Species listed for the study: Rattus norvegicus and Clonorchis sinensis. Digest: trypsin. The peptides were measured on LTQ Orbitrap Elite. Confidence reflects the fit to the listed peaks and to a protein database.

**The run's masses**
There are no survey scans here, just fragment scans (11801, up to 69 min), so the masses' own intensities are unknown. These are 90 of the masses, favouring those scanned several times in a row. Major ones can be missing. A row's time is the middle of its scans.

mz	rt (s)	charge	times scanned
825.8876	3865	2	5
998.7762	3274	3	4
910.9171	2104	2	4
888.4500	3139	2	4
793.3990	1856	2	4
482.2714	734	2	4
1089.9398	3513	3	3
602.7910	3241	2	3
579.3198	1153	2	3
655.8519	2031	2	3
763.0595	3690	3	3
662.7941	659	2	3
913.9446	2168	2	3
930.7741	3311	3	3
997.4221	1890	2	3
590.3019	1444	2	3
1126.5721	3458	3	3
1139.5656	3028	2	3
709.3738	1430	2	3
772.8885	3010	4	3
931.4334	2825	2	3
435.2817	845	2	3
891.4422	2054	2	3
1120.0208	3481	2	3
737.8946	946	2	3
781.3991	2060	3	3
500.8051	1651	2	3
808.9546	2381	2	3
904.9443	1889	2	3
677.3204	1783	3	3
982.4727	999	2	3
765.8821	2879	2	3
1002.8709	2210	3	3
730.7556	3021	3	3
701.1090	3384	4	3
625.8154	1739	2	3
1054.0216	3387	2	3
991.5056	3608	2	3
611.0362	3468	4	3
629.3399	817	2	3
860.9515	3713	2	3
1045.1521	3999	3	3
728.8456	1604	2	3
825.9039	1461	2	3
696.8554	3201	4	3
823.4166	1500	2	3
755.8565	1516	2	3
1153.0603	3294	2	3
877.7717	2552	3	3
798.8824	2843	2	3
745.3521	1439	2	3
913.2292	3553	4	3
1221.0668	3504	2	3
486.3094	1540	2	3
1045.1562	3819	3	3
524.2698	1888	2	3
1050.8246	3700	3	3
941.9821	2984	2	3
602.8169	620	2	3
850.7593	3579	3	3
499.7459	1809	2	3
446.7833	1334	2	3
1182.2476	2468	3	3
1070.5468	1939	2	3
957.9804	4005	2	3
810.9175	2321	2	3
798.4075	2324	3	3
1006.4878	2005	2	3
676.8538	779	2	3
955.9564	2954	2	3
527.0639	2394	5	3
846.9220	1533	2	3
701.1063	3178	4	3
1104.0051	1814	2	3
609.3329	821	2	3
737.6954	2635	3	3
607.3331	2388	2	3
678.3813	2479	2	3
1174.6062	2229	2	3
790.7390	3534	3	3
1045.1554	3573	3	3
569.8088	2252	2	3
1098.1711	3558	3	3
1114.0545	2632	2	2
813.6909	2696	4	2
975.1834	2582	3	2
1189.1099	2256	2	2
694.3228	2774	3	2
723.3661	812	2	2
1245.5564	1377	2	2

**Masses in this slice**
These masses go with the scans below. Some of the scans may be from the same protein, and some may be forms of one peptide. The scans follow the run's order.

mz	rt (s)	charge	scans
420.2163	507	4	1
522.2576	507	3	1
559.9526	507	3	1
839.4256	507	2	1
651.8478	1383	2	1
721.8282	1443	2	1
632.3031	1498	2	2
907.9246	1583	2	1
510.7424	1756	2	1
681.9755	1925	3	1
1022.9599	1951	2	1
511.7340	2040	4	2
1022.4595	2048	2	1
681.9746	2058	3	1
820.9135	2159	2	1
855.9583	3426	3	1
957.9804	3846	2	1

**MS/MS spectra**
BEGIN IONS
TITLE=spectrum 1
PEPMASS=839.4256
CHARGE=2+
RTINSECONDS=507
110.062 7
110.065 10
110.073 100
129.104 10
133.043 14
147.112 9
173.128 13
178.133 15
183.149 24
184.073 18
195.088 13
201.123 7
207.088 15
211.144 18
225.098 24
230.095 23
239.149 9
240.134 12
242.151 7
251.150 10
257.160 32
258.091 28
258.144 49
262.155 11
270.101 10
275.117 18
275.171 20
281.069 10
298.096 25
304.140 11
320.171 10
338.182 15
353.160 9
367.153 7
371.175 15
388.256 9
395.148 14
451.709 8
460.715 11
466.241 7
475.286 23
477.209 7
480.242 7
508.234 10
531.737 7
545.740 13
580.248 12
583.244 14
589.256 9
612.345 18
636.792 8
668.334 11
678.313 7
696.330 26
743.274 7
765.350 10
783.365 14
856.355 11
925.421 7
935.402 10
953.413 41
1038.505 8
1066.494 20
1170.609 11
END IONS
Putative peptide: LPC[+57.0215]HGGTTELHSIQK
How sure: 99%
Annotation: 147.112 -> y1 | 275.171 -> y2 | 388.256 -> y3 | 475.286 -> y4 | 612.345 -> y5 | 1170.609 -> y11 | 211.144 -> b2 | 371.175 -> b3 | 508.234 -> b4 | 953.413 -> b9 | 477.209 -> b9++ | 1066.494 -> b10 | 257.160 -> y2-H2O | 258.144 -> y2-NH3 | 353.160 -> b3-H2O | 935.402 -> b9-H2O | 636.792 -> b12-H2O++ | 183.149 -> a2 | 480.242 -> a4 | 925.421 -> a9 | 1038.505 -> a10 | 173.128 -> int(SI-CO) | 195.088 -> int(HG) | 201.123 -> int(SI) | 207.088 -> int(HS-H2O) | 225.098 -> int(HS) | 230.095 -> int(PC[+57.0215]-CO) | 242.151 -> int(IQ) | 251.150 -> int(LH) | 258.091 -> int(PC[+57.0215]) | 270.101 -> int(C[+57.0215]H-CO) | 298.096 -> int(C[+57.0215]H) | 320.171 -> int(LHS-H2O) | 338.182 -> int(LHS) | 395.148 -> int(PC[+57.0215]H) | 466.241 -> int(HSIQ) | 110.073 -> immonium H | 133.043 -> immonium C(cam)

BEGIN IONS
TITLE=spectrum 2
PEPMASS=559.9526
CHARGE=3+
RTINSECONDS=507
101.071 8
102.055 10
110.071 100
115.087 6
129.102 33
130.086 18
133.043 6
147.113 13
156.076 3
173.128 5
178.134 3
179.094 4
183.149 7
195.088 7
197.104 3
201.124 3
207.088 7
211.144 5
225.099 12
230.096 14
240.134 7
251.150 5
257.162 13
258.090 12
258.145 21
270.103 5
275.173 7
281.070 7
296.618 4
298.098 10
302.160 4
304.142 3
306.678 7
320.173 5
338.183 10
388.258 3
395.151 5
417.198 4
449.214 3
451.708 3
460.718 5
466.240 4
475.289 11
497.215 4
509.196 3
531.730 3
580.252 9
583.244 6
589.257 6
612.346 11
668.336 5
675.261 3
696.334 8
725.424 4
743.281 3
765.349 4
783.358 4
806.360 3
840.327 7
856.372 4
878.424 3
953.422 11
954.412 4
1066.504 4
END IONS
The same neutral mass as scan 1, in a different charge state and at about the same time. Recurring here: that scan's b2, b9, b10, y1, y2, y3, y4 and y5.
Putative peptide: LPC[+57.0215]HGGTTELHSIQK
How sure: 99%
Annotation: 147.113 -> y1 | 275.173 -> y2 | 388.258 -> y3 | 475.289 -> y4 | 612.346 -> y5 | 306.678 -> y5++ | 725.424 -> y6 | 211.144 -> b2 | 953.422 -> b9 | 1066.504 -> b10 | 129.102 -> y1-H2O | 130.086 -> y1-NH3 | 257.162 -> y2-H2O | 258.145 -> y2-NH3 | 806.360 -> b8-H2O | 183.149 -> a2 | 173.128 -> int(SI-CO) | 195.088 -> int(HG) | 197.104 -> int(HS-CO) | 201.124 -> int(SI) | 207.088 -> int(HS-H2O) | 225.099 -> int(HS) | 230.096 -> int(PC[+57.0215]-CO) | 251.150 -> int(LH) | 258.090 -> int(PC[+57.0215]) | 270.103 -> int(C[+57.0215]H-CO) | 298.098 -> int(C[+57.0215]H) | 320.173 -> int(LHS-H2O) | 338.183 -> int(LHS) | 395.151 -> int(PC[+57.0215]H) | 466.240 -> int(HSIQ) | 509.196 -> int(PC[+57.0215]HGG) | 101.071 -> immonium Q | 102.055 -> immonium E | 110.071 -> immonium H | 133.043 -> immonium C(cam)

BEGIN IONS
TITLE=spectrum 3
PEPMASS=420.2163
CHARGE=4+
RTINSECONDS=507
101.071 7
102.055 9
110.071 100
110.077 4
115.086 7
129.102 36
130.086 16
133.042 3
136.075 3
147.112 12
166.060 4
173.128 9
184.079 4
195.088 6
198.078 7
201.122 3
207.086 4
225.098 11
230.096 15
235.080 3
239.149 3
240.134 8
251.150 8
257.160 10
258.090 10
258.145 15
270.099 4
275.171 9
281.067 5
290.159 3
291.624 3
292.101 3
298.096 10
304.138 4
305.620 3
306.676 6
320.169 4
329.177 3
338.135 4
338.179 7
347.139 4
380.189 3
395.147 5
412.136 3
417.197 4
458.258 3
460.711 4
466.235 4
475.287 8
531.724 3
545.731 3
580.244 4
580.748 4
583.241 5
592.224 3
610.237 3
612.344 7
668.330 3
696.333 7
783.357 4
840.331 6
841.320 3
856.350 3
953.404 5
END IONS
Same neutral mass as scan 2, in a different charge state and at about the same time. Shared peaks include scan 2's b9, y1, y2, y4, y5 and y5++.
Putative peptide: LPC[+57.0215]HGGTTELHSIQK
How sure: 90%
Annotation: 147.112 -> y1 | 275.171 -> y2 | 475.287 -> y4 | 612.344 -> y5 | 306.676 -> y5++ | 953.404 -> b9 | 129.102 -> y1-H2O | 130.086 -> y1-NH3 | 257.160 -> y2-H2O | 258.145 -> y2-NH3 | 458.258 -> y4-NH3 | 320.169 -> int(LHS-H2O) | 338.179 -> int(LHS) | 380.189 -> int(ELH) | 395.147 -> int(PC[+57.0215]H) | 412.136 -> int(C[+57.0215]HGG) | 610.237 -> int(PC[+57.0215]HGGT) | 101.071 -> immonium Q | 102.055 -> immonium E | 110.071 -> immonium H | 133.042 -> immonium C(cam)

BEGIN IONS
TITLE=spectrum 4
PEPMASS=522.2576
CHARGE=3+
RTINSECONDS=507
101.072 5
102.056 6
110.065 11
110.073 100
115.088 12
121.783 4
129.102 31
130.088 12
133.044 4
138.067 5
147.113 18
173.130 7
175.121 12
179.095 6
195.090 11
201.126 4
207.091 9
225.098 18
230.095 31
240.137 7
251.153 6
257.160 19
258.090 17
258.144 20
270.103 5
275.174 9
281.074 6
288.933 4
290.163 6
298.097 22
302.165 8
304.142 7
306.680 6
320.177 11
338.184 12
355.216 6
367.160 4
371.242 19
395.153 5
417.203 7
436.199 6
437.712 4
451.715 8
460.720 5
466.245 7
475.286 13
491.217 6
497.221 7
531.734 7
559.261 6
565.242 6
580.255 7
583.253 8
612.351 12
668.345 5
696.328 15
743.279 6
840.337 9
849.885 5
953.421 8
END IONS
Relative to scan 2, the neutral mass is about 113.08 Da lighter. Recurring here: scan 2's y1, y2, y4, y5 and y5++. Moved by the same mass: scan 2's b9 to 840.337 (b8 here), b10 to 953.421 (b9 here).
Putative peptide: PC[+57.0215]HGGTTELHSIQK
How sure: 99%
Annotation: 147.113 -> y1 | 275.174 -> y2 | 475.286 -> y4 | 612.351 -> y5 | 306.680 -> y5++ | 258.090 -> b2 | 395.153 -> b3 | 840.337 -> b8 | 953.421 -> b9 | 129.102 -> y1-H2O | 130.088 -> y1-NH3 | 257.160 -> y2-H2O | 258.144 -> y2-NH3 | 580.255 -> b11-H2O++ | 230.095 -> a2 | 367.160 -> a3 | 173.130 -> int(SI-CO) | 195.090 -> int(HG) | 201.126 -> int(SI) | 251.153 -> int(LH) | 270.103 -> int(C[+57.0215]H-CO) | 298.097 -> int(C[+57.0215]H) | 338.184 -> int(LHS) | 466.245 -> int(HSIQ) | 101.072 -> immonium Q | 102.056 -> immonium E | 110.073 -> immonium H | 133.044 -> immonium C(cam)

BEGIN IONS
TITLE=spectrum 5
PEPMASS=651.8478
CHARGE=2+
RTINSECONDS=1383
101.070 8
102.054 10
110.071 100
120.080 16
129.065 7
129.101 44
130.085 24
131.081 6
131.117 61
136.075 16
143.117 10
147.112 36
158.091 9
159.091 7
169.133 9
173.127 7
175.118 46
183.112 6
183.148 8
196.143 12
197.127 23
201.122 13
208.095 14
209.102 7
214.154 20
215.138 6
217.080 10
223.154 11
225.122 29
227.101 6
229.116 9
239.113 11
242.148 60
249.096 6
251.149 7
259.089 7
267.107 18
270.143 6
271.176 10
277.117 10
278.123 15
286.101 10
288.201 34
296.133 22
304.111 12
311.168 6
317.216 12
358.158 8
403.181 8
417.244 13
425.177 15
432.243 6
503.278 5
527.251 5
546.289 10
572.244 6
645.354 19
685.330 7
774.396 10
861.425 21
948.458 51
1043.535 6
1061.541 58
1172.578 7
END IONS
Putative peptide: IQLSSEVEELR
How sure: 99%
Annotation: 175.118 -> y1 | 288.201 -> y2 | 417.244 -> y3 | 546.289 -> y4 | 645.354 -> y5 | 774.396 -> y6 | 861.425 -> y7 | 948.458 -> y8 | 1061.541 -> y9 | 242.148 -> b2 | 158.091 -> y1-NH3 | 271.176 -> y2-NH3 | 1043.535 -> y9-H2O | 1172.578 -> y10-NH3 | 225.122 -> b2-NH3 | 214.154 -> a2 | 286.101 -> int(SSE-H2O) | 304.111 -> int(SSE) | 358.158 -> int(EVE) | 403.181 -> int(SSEV) | 101.070 -> immonium Q | 102.054 -> immonium E

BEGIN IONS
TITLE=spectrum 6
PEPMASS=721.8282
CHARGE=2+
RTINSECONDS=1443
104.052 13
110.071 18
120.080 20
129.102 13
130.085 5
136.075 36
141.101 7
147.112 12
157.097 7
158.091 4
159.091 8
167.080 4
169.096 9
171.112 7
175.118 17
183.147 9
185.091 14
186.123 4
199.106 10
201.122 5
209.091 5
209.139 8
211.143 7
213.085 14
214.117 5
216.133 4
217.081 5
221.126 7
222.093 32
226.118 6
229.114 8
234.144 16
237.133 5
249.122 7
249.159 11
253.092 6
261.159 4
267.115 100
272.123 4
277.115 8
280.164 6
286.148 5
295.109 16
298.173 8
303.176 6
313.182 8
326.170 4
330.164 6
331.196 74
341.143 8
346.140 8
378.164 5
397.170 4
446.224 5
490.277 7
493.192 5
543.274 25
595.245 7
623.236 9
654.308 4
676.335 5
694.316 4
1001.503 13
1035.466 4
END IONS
Putative peptide: MYIDTFEPDPSK
How sure: 99%
Annotation: 147.112 -> y1 | 234.144 -> y2 | 331.196 -> y3 | 446.224 -> y4 | 543.274 -> y5 | 1035.466 -> y9 | 295.109 -> b2 | 129.102 -> y1-H2O | 130.085 -> y1-NH3 | 216.133 -> y2-H2O | 313.182 -> y3-H2O | 654.308 -> y6-H2O | 267.115 -> a2 | 157.097 -> int(PS-CO) | 167.080 -> int(PS-H2O) | 185.091 -> int(PS) | 213.085 -> int(PD) | 217.081 -> int(DT) | 221.126 -> int(TF-CO) | 249.122 -> int(TF) | 277.115 -> int(FE) | 330.164 -> int(IDT) | 378.164 -> int(TFE) | 397.170 -> int(PDPS) | 493.192 -> int(DTFE) | 104.052 -> immonium M | 120.080 -> immonium F | 136.075 -> immonium Y

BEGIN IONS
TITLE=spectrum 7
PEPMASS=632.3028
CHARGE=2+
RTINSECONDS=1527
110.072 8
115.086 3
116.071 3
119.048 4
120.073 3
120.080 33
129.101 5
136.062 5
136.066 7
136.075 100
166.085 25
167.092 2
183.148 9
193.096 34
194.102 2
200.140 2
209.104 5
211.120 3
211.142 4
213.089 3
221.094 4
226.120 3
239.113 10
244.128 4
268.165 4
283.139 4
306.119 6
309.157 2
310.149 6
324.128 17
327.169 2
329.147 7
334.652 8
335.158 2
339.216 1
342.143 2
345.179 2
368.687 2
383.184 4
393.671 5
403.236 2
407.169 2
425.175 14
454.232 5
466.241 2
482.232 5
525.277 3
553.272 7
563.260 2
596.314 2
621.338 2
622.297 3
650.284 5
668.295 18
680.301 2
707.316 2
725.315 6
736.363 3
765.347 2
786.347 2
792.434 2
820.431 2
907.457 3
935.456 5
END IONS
Putative peptide: DKTHADPLGYF
How sure: 99%
Annotation: 166.085 -> y1 | 329.147 -> y2 | 244.128 -> b2 | 345.179 -> b3 | 482.232 -> b4 | 553.272 -> b5 | 668.295 -> b6 | 334.652 -> b6++ | 765.347 -> b7 | 935.456 -> b9 | 226.120 -> b2-H2O | 327.169 -> b3-H2O | 650.284 -> b6-H2O | 525.277 -> a5 | 907.457 -> a9 | 183.148 -> int(PL-CO) | 209.104 -> int(HA) | 211.142 -> int(PL) | 239.113 -> int(TH) | 268.165 -> int(PLG) | 310.149 -> int(THA) | 324.128 -> int(HAD) | 425.175 -> int(THAD) | 110.072 -> immonium H | 120.080 -> immonium F | 136.075 -> immonium Y

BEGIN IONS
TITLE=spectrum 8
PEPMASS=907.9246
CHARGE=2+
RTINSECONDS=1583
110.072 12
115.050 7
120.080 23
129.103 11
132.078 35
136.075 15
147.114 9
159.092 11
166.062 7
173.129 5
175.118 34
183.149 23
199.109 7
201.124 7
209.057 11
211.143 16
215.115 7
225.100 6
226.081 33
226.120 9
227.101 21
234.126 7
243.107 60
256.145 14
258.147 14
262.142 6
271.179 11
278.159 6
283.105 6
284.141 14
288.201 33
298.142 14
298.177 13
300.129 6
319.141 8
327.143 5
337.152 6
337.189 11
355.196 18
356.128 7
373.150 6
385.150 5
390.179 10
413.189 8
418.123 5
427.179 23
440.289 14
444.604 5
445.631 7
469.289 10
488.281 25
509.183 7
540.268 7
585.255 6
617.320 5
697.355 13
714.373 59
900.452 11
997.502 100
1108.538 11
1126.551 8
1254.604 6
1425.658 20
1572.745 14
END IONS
Putative peptide: NQFGNQEPWPEAEIR
How sure: 99%
Annotation: 175.118 -> y1 | 288.201 -> y2 | 488.281 -> y4 | 617.320 -> y5 | 714.373 -> y6 | 900.452 -> y7 | 997.502 -> y8 | 1126.551 -> y9 | 1254.604 -> y10 | 1425.658 -> y12 | 1572.745 -> y13 | 243.107 -> b2 | 390.179 -> b3 | 697.355 -> y6-NH3 | 1108.538 -> y9-H2O | 225.100 -> b2-H2O | 226.081 -> b2-NH3 | 373.150 -> b3-NH3 | 215.115 -> a2 | 227.101 -> int(EP) | 300.129 -> int(GNQ) | 427.179 -> int(PEAE) | 120.080 -> immonium F | 159.092 -> immonium W

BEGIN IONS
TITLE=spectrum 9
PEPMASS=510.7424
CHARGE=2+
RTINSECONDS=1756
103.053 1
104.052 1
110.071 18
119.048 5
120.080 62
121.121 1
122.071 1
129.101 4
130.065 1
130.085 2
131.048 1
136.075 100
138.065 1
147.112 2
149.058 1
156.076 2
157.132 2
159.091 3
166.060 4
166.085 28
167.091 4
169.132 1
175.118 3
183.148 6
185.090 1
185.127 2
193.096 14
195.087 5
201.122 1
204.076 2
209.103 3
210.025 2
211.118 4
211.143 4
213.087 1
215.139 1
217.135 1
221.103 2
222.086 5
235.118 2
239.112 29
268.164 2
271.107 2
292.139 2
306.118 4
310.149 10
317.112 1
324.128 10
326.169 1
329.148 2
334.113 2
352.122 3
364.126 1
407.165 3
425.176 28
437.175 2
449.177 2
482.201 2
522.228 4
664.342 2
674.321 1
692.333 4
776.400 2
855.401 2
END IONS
Compared with scan 7, this peptide measures about 243.12 Da lighter. Recurring here: scan 7's y1 and y2. Shifted by that mass: that scan's b4 to 239.112 (b2 here), b5 to 310.149 (b3 here), b6 to 425.176 (b4 here), b7 to 522.228 (b5 here), b9 to 692.333 (b7 here).
Putative peptide: THADPLGYF
How sure: 99%
Annotation: 166.085 -> y1 | 329.148 -> y2 | 239.112 -> b2 | 310.149 -> b3 | 425.176 -> b4 | 522.228 -> b5 | 692.333 -> b7 | 855.401 -> b8 | 221.103 -> b2-H2O | 292.139 -> b3-H2O | 407.165 -> b4-H2O | 674.321 -> b7-H2O | 211.118 -> a2 | 664.342 -> a7 | 183.148 -> int(PL-CO) | 185.090 -> int(DP-CO) | 209.103 -> int(HA) | 211.143 -> int(PL) | 213.087 -> int(DP) | 268.164 -> int(PLG) | 324.128 -> int(HAD) | 326.169 -> int(DPL) | 110.071 -> immonium H | 120.080 -> immonium F | 136.075 -> immonium Y

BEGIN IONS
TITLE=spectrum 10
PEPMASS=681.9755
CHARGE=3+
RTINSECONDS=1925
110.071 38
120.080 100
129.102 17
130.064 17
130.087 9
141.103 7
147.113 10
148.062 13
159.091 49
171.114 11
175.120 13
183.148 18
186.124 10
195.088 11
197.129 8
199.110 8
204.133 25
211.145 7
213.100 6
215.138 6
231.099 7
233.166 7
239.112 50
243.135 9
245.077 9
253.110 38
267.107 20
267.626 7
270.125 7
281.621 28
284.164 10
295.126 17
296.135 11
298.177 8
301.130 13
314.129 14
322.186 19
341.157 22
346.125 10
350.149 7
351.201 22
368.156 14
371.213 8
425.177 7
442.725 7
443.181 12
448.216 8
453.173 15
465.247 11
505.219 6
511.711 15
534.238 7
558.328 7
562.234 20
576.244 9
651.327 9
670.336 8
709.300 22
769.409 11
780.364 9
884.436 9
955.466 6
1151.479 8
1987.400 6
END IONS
Putative peptide: HETHGFPTDEIEWNFGK
How sure: 99%
Annotation: 147.113 -> y1 | 204.133 -> y2 | 351.201 -> y3 | 465.247 -> y4 | 651.327 -> y5 | 780.364 -> y6 | 267.107 -> b2 | 368.156 -> b3 | 505.219 -> b4 | 253.110 -> b4++ | 562.234 -> b5 | 281.621 -> b5++ | 709.300 -> b6 | 511.711 -> b9++ | 1151.479 -> b10 | 576.244 -> b10++ | 129.102 -> y1-H2O | 130.087 -> y1-NH3 | 186.124 -> y2-H2O | 448.216 -> y4-NH3 | 350.149 -> b3-H2O | 239.112 -> a2 | 534.238 -> a5 | 195.088 -> int(HG) | 215.138 -> int(EI-CO) | 231.099 -> int(ET) | 243.135 -> int(EI) | 245.077 -> int(DE) | 296.135 -> int(THG) | 301.130 -> int(WN) | 346.125 -> int(TDE) | 425.177 -> int(ETHG) | 110.071 -> immonium H | 120.080 -> immonium F | 159.091 -> immonium W

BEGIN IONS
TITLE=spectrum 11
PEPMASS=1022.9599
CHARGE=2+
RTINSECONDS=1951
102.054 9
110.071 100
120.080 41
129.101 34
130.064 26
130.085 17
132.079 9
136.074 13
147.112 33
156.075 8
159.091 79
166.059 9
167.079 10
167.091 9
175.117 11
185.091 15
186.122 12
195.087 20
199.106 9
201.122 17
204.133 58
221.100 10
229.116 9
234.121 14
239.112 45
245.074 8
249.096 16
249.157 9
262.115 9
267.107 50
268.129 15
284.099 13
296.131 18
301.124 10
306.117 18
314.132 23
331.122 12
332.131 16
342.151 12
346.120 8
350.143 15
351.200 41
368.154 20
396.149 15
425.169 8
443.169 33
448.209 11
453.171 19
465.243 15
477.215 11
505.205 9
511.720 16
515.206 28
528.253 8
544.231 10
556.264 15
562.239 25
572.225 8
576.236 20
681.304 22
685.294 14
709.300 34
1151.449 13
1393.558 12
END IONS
Putative peptide: HETHGFPTDEIEWNFGK at M+1
How sure: 99%
Annotation: 147.112 -> y1 | 204.133 -> y2 | 351.200 -> y3 | 465.243 -> y4 | 267.107 -> b2 | 368.154 -> b3 | 562.239 -> b5 | 709.300 -> b6 | 511.720 -> b9++ | 576.236 -> b10++ | 129.101 -> y1-H2O | 130.085 -> y1-NH3 | 186.122 -> y2-H2O | 249.096 -> b2-H2O | 350.143 -> b3-H2O | 239.112 -> a2 | 681.304 -> a6 | 167.091 -> int(HG-CO) | 195.087 -> int(HG) | 199.106 -> int(PT) | 234.121 -> int(NF-CO) | 245.074 -> int(DE) | 262.115 -> int(NF) | 296.131 -> int(THG) | 314.132 -> int(PTD) | 342.151 -> int(HGF) | 346.120 -> int(TDE) | 685.294 -> int(PTDEIE) | 102.054 -> immonium E | 110.071 -> immonium H | 120.080 -> immonium F | 159.091 -> immonium W

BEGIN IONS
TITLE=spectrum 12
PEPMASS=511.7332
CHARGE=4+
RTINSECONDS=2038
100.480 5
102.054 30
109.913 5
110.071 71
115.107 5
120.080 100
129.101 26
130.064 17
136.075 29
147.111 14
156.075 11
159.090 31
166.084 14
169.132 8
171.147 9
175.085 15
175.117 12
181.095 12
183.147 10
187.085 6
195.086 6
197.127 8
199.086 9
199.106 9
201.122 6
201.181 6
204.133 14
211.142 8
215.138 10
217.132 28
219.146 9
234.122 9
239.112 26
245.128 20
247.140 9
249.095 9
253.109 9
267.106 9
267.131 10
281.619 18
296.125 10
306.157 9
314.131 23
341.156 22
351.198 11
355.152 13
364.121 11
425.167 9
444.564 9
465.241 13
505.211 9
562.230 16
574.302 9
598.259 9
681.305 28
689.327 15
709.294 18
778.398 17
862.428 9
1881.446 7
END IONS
Same neutral mass as scan 10, in a different charge state, but 2 min later. The peaks in common include scan 10's b4++, b5, b5++, b6, y1, y2, y3 and y4.
Putative peptide: HETHGFPTDEIEWNFGK
How sure: 99%
Annotation: 147.111 -> y1 | 204.133 -> y2 | 351.198 -> y3 | 465.241 -> y4 | 267.106 -> b2 | 505.211 -> b4 | 253.109 -> b4++ | 562.230 -> b5 | 281.619 -> b5++ | 709.294 -> b6 | 355.152 -> b6++ | 129.101 -> y1-H2O | 249.095 -> b2-H2O | 239.112 -> a2 | 681.305 -> a6 | 181.095 -> int(PT-H2O) | 195.086 -> int(HG) | 199.106 -> int(PT) | 217.132 -> int(FP-CO) | 245.128 -> int(FP) | 314.131 -> int(PTD) | 102.054 -> immonium E | 110.071 -> immonium H | 120.080 -> immonium F | 159.090 -> immonium W

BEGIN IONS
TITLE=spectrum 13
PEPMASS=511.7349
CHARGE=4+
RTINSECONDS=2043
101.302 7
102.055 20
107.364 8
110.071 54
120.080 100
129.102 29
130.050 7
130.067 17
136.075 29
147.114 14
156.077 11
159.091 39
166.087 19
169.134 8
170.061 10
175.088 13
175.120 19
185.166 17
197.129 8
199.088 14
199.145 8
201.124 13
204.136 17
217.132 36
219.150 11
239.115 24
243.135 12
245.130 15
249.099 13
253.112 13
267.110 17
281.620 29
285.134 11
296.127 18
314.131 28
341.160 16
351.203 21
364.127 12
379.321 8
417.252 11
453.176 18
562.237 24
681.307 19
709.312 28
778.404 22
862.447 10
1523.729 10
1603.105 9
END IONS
Same neutral mass as scan 10, in a different charge state, but 2 min later. Shared peaks include scan 10's b2, b4++, b5, b5++, b6, y1, y2 and y3.
Putative peptide: HETHGFPTDEIEWNFGK
How sure: 90%
Annotation: 147.114 -> y1 | 204.136 -> y2 | 351.203 -> y3 | 267.110 -> b2 | 253.112 -> b4++ | 562.237 -> b5 | 281.620 -> b5++ | 709.312 -> b6 | 129.102 -> y1-H2O | 249.099 -> b2-H2O | 239.115 -> a2 | 243.135 -> int(EI) | 245.130 -> int(FP) | 102.055 -> immonium E | 110.071 -> immonium H | 120.080 -> immonium F | 159.091 -> immonium W

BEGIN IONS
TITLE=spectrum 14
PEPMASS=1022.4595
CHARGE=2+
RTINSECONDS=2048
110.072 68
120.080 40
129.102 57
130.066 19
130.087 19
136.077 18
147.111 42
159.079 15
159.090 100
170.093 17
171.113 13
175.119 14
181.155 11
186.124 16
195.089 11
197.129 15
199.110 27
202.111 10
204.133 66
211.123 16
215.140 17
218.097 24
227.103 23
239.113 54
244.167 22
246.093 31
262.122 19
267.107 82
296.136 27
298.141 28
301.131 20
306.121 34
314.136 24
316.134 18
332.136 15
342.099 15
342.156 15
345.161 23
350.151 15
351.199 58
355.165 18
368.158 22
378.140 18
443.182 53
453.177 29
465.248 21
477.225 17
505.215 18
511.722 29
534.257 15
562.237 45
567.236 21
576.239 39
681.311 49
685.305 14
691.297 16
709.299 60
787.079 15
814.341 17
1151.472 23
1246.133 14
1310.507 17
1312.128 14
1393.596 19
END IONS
The same neutral mass as scan 10, at another charge, but 2 min later. Shared peaks include that scan's b6, b9++, b10, b10++, y1, y2, y3 and y4.
Putative peptide: HETHGFPTDEIEWNFGK
How sure: 99%
Annotation: 147.111 -> y1 | 204.133 -> y2 | 351.199 -> y3 | 465.248 -> y4 | 267.107 -> b2 | 368.158 -> b3 | 505.215 -> b4 | 562.237 -> b5 | 709.299 -> b6 | 511.722 -> b9++ | 1151.472 -> b10 | 576.239 -> b10++ | 1393.596 -> b12 | 129.102 -> y1-H2O | 130.087 -> y1-NH3 | 186.124 -> y2-H2O | 350.151 -> b3-H2O | 691.297 -> b6-H2O | 567.236 -> b10-H2O++ | 239.113 -> a2 | 681.311 -> a6 | 195.089 -> int(HG) | 296.136 -> int(THG) | 301.131 -> int(WN) | 314.136 -> int(PTD) | 342.156 -> int(HGF) | 685.305 -> int(PTDEIE) | 110.072 -> immonium H | 120.080 -> immonium F | 159.090 -> immonium W

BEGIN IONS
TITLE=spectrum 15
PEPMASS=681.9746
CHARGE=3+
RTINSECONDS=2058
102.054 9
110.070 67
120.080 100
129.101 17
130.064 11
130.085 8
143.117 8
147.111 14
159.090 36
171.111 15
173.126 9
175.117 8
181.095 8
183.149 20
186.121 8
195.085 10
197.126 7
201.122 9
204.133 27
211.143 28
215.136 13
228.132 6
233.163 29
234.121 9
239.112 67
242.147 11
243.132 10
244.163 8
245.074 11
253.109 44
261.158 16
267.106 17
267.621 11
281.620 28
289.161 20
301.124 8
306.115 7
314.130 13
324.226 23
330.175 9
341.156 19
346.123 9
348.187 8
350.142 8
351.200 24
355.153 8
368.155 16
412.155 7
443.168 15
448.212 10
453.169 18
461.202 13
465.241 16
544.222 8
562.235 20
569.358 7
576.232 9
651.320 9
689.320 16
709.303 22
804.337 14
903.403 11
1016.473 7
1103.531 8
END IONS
Same neutral mass as scan 12, at another charge and at about the same time. Shared peaks include that scan's b5, b5++, b6, b6++, y1, y2, y3 and y4.
Putative peptide: HETHGFPTDEIEWNFGK
How sure: 99%
Annotation: 147.111 -> y1 | 204.133 -> y2 | 351.200 -> y3 | 465.241 -> y4 | 651.320 -> y5 | 267.106 -> b2 | 368.155 -> b3 | 253.109 -> b4++ | 562.235 -> b5 | 281.620 -> b5++ | 709.303 -> b6 | 355.153 -> b6++ | 576.232 -> b10++ | 129.101 -> y1-H2O | 130.085 -> y1-NH3 | 186.121 -> y2-H2O | 448.212 -> y4-NH3 | 350.142 -> b3-H2O | 544.222 -> b5-H2O | 239.112 -> a2 | 195.085 -> int(HG) | 215.136 -> int(EI-CO) | 243.132 -> int(EI) | 245.074 -> int(DE) | 314.130 -> int(PTD) | 346.123 -> int(TDE) | 461.202 -> int(FPTD) | 102.054 -> immonium E | 110.070 -> immonium H | 120.080 -> immonium F | 159.090 -> immonium W

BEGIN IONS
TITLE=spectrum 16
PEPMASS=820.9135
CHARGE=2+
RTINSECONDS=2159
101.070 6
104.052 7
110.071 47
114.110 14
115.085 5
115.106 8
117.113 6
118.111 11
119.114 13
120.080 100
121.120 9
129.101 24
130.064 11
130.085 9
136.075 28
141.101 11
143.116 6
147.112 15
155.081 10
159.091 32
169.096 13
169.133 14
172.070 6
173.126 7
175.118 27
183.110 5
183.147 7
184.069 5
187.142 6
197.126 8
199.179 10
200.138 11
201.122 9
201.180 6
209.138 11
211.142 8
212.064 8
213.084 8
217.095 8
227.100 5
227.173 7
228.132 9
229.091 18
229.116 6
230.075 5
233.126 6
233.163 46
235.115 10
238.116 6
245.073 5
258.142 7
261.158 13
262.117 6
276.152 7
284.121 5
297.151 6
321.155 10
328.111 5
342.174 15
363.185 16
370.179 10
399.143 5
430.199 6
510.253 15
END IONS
Putative peptide: FINNLLDETAFSEK
How sure: 90%
Annotation: 147.112 -> y1 | 276.152 -> y2 | 363.185 -> y3 | 510.253 -> y4 | 261.158 -> b2 | 129.101 -> y1-H2O | 130.085 -> y1-NH3 | 258.142 -> y2-H2O | 233.163 -> a2 | 342.174 -> int(INN) | 120.080 -> immonium F

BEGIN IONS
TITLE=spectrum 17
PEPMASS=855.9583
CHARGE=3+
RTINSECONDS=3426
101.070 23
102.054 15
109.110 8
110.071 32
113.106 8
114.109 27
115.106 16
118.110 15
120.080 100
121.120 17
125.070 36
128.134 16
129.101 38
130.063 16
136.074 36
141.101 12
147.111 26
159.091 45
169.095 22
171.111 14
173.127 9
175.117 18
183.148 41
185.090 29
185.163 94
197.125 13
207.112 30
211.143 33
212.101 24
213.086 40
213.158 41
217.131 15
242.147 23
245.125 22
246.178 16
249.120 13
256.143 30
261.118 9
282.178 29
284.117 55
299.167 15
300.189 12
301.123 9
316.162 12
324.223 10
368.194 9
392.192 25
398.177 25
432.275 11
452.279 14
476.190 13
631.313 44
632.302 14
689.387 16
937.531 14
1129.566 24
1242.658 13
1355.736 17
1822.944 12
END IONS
Putative peptide: none found

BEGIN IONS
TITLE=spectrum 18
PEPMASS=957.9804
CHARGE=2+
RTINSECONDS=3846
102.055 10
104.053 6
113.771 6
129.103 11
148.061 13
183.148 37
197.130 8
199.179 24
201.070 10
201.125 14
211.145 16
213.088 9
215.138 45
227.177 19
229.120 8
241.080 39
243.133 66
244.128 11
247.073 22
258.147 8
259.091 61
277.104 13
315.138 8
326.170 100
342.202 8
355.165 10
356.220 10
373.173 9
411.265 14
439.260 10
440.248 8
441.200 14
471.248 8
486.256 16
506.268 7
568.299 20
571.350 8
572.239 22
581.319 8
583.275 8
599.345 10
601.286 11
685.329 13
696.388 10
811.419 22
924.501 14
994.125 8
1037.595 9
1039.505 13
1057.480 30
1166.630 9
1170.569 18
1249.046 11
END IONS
Putative peptide: MDPLDIEKDILELLEE
How sure: 90%
Annotation: 148.061 -> y1 | 277.104 -> y2 | 247.073 -> b2 | 572.239 -> b5 | 685.329 -> b6 | 1057.480 -> b9 | 1170.569 -> b10 | 259.091 -> y2-H2O | 811.419 -> b14-NH3++ | 326.170 -> int(DPL) | 342.202 -> int(LDI) | 356.220 -> int(ILE) | 373.173 -> int(EKD) | 441.200 -> int(DPLD) | 471.248 -> int(LDIE) | 486.256 -> int(DIEK) | 568.299 -> int(PLDIE) | 102.055 -> immonium E | 104.053 -> immonium M

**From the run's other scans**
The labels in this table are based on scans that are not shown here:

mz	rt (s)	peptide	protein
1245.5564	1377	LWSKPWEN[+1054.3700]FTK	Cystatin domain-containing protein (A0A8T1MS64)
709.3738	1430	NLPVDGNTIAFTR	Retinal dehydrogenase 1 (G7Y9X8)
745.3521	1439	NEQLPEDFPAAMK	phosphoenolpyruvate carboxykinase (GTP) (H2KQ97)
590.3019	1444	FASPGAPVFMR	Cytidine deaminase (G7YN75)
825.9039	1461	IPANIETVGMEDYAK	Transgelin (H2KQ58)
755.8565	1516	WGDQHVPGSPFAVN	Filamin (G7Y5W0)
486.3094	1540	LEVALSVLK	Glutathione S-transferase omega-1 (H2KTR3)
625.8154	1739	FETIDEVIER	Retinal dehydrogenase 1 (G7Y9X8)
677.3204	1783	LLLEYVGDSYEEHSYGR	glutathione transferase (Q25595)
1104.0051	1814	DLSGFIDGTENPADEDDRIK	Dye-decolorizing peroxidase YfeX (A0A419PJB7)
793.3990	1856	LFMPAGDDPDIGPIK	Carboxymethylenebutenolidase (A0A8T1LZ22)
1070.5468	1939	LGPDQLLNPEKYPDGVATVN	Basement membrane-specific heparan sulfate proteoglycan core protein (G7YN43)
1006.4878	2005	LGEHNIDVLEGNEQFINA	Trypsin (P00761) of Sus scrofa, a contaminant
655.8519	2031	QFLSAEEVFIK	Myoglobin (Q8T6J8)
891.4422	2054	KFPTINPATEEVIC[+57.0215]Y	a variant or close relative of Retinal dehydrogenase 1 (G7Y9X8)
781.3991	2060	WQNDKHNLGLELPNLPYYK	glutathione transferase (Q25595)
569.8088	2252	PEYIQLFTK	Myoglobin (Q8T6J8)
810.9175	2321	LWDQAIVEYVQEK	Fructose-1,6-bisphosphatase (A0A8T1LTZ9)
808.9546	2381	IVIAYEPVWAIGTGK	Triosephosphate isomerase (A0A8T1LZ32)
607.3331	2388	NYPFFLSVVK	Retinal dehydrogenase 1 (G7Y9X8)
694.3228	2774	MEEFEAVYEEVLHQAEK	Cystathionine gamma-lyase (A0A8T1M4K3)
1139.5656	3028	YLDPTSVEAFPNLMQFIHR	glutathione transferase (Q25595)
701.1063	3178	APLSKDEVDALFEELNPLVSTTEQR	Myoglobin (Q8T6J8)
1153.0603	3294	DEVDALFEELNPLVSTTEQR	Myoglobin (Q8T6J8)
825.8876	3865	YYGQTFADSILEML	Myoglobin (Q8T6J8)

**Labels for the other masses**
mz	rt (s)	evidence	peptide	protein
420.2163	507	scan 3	LPC[+57.0215]HGGTTELHSIQK	Cystatin-A/B (H2KQZ2)
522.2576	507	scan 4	PC[+57.0215]HGGTTELHSIQK	Cystatin-A/B (H2KQZ2)
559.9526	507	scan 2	LPC[+57.0215]HGGTTELHSIQK	Cystatin-A/B (H2KQZ2)
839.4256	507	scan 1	LPC[+57.0215]HGGTTELHSIQK	Cystatin-A/B (H2KQZ2)
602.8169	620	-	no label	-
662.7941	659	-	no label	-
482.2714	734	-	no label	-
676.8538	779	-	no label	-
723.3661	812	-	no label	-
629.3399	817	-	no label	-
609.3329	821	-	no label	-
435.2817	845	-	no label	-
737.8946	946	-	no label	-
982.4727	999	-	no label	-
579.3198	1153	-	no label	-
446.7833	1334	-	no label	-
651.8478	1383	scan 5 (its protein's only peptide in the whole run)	IQLSSEVEELR	Paramyosin (A0A419PMD8) (rests on one peptide)
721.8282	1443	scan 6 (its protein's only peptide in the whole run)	MYIDTFEPDPSK	phosphoglucomutase (alpha-D-glucose-1,6-bisphosphate-dependent) (G7YTA1) (rests on one peptide)
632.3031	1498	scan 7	DKTHADPLGYF	Cystatin-A/B (H2KQZ2)
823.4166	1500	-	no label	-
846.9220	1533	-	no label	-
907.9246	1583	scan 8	NQFGNQEPWPEAEIR	PHGPx3
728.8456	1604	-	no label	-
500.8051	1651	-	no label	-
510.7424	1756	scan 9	THADPLGYF	Cystatin-A/B (H2KQZ2)
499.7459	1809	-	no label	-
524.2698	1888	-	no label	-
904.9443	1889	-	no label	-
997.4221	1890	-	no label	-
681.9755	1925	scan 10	HETHGFPTDEIEWNFGK	PHGPx3
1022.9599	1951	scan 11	HETHGFPTDEIEWNFGK at M+1	PHGPx3
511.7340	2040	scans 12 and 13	HETHGFPTDEIEWNFGK	PHGPx3
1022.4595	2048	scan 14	HETHGFPTDEIEWNFGK	PHGPx3
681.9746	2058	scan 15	HETHGFPTDEIEWNFGK	PHGPx3
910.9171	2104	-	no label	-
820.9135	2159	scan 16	FINNLLDETAFSEK	20S proteasome subunit alpha 3 (G7YQA6)
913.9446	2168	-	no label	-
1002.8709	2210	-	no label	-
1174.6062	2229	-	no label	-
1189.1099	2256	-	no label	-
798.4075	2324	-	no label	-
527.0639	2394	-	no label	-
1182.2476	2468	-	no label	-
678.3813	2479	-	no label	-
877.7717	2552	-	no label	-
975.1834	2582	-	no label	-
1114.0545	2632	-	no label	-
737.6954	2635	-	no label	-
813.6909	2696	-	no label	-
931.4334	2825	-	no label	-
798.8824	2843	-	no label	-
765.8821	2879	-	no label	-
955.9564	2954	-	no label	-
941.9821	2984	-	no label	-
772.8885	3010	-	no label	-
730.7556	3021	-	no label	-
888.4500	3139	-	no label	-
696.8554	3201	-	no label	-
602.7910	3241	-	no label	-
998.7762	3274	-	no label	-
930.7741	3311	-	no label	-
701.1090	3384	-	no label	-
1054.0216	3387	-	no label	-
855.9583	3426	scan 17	no label	-
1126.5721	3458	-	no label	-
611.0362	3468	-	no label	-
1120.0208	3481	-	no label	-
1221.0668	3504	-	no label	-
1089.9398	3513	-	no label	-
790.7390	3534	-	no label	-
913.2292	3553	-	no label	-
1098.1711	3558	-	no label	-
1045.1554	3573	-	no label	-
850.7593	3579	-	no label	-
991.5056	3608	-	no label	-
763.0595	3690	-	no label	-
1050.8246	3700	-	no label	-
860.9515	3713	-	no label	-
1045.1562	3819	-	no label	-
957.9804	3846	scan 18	MDPLDIEKDILELLEE	PHGPx3
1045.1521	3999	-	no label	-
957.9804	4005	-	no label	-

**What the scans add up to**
- Scans 1, 2, 3, 4, 7 and 9: 4 peptides of Cystatin-A/B (CLF_105079, H2KQZ2). These scans cover residues 108-133 of its 133 residues.
- Scans 8, 10, 11, 12, 13, 14, 15 and 18: 3 peptides of Glutathione peroxidase (PHGPx3, A0SWW1). These scans cover residues 73-87, 120-136 and 153-168 of its 168 residues.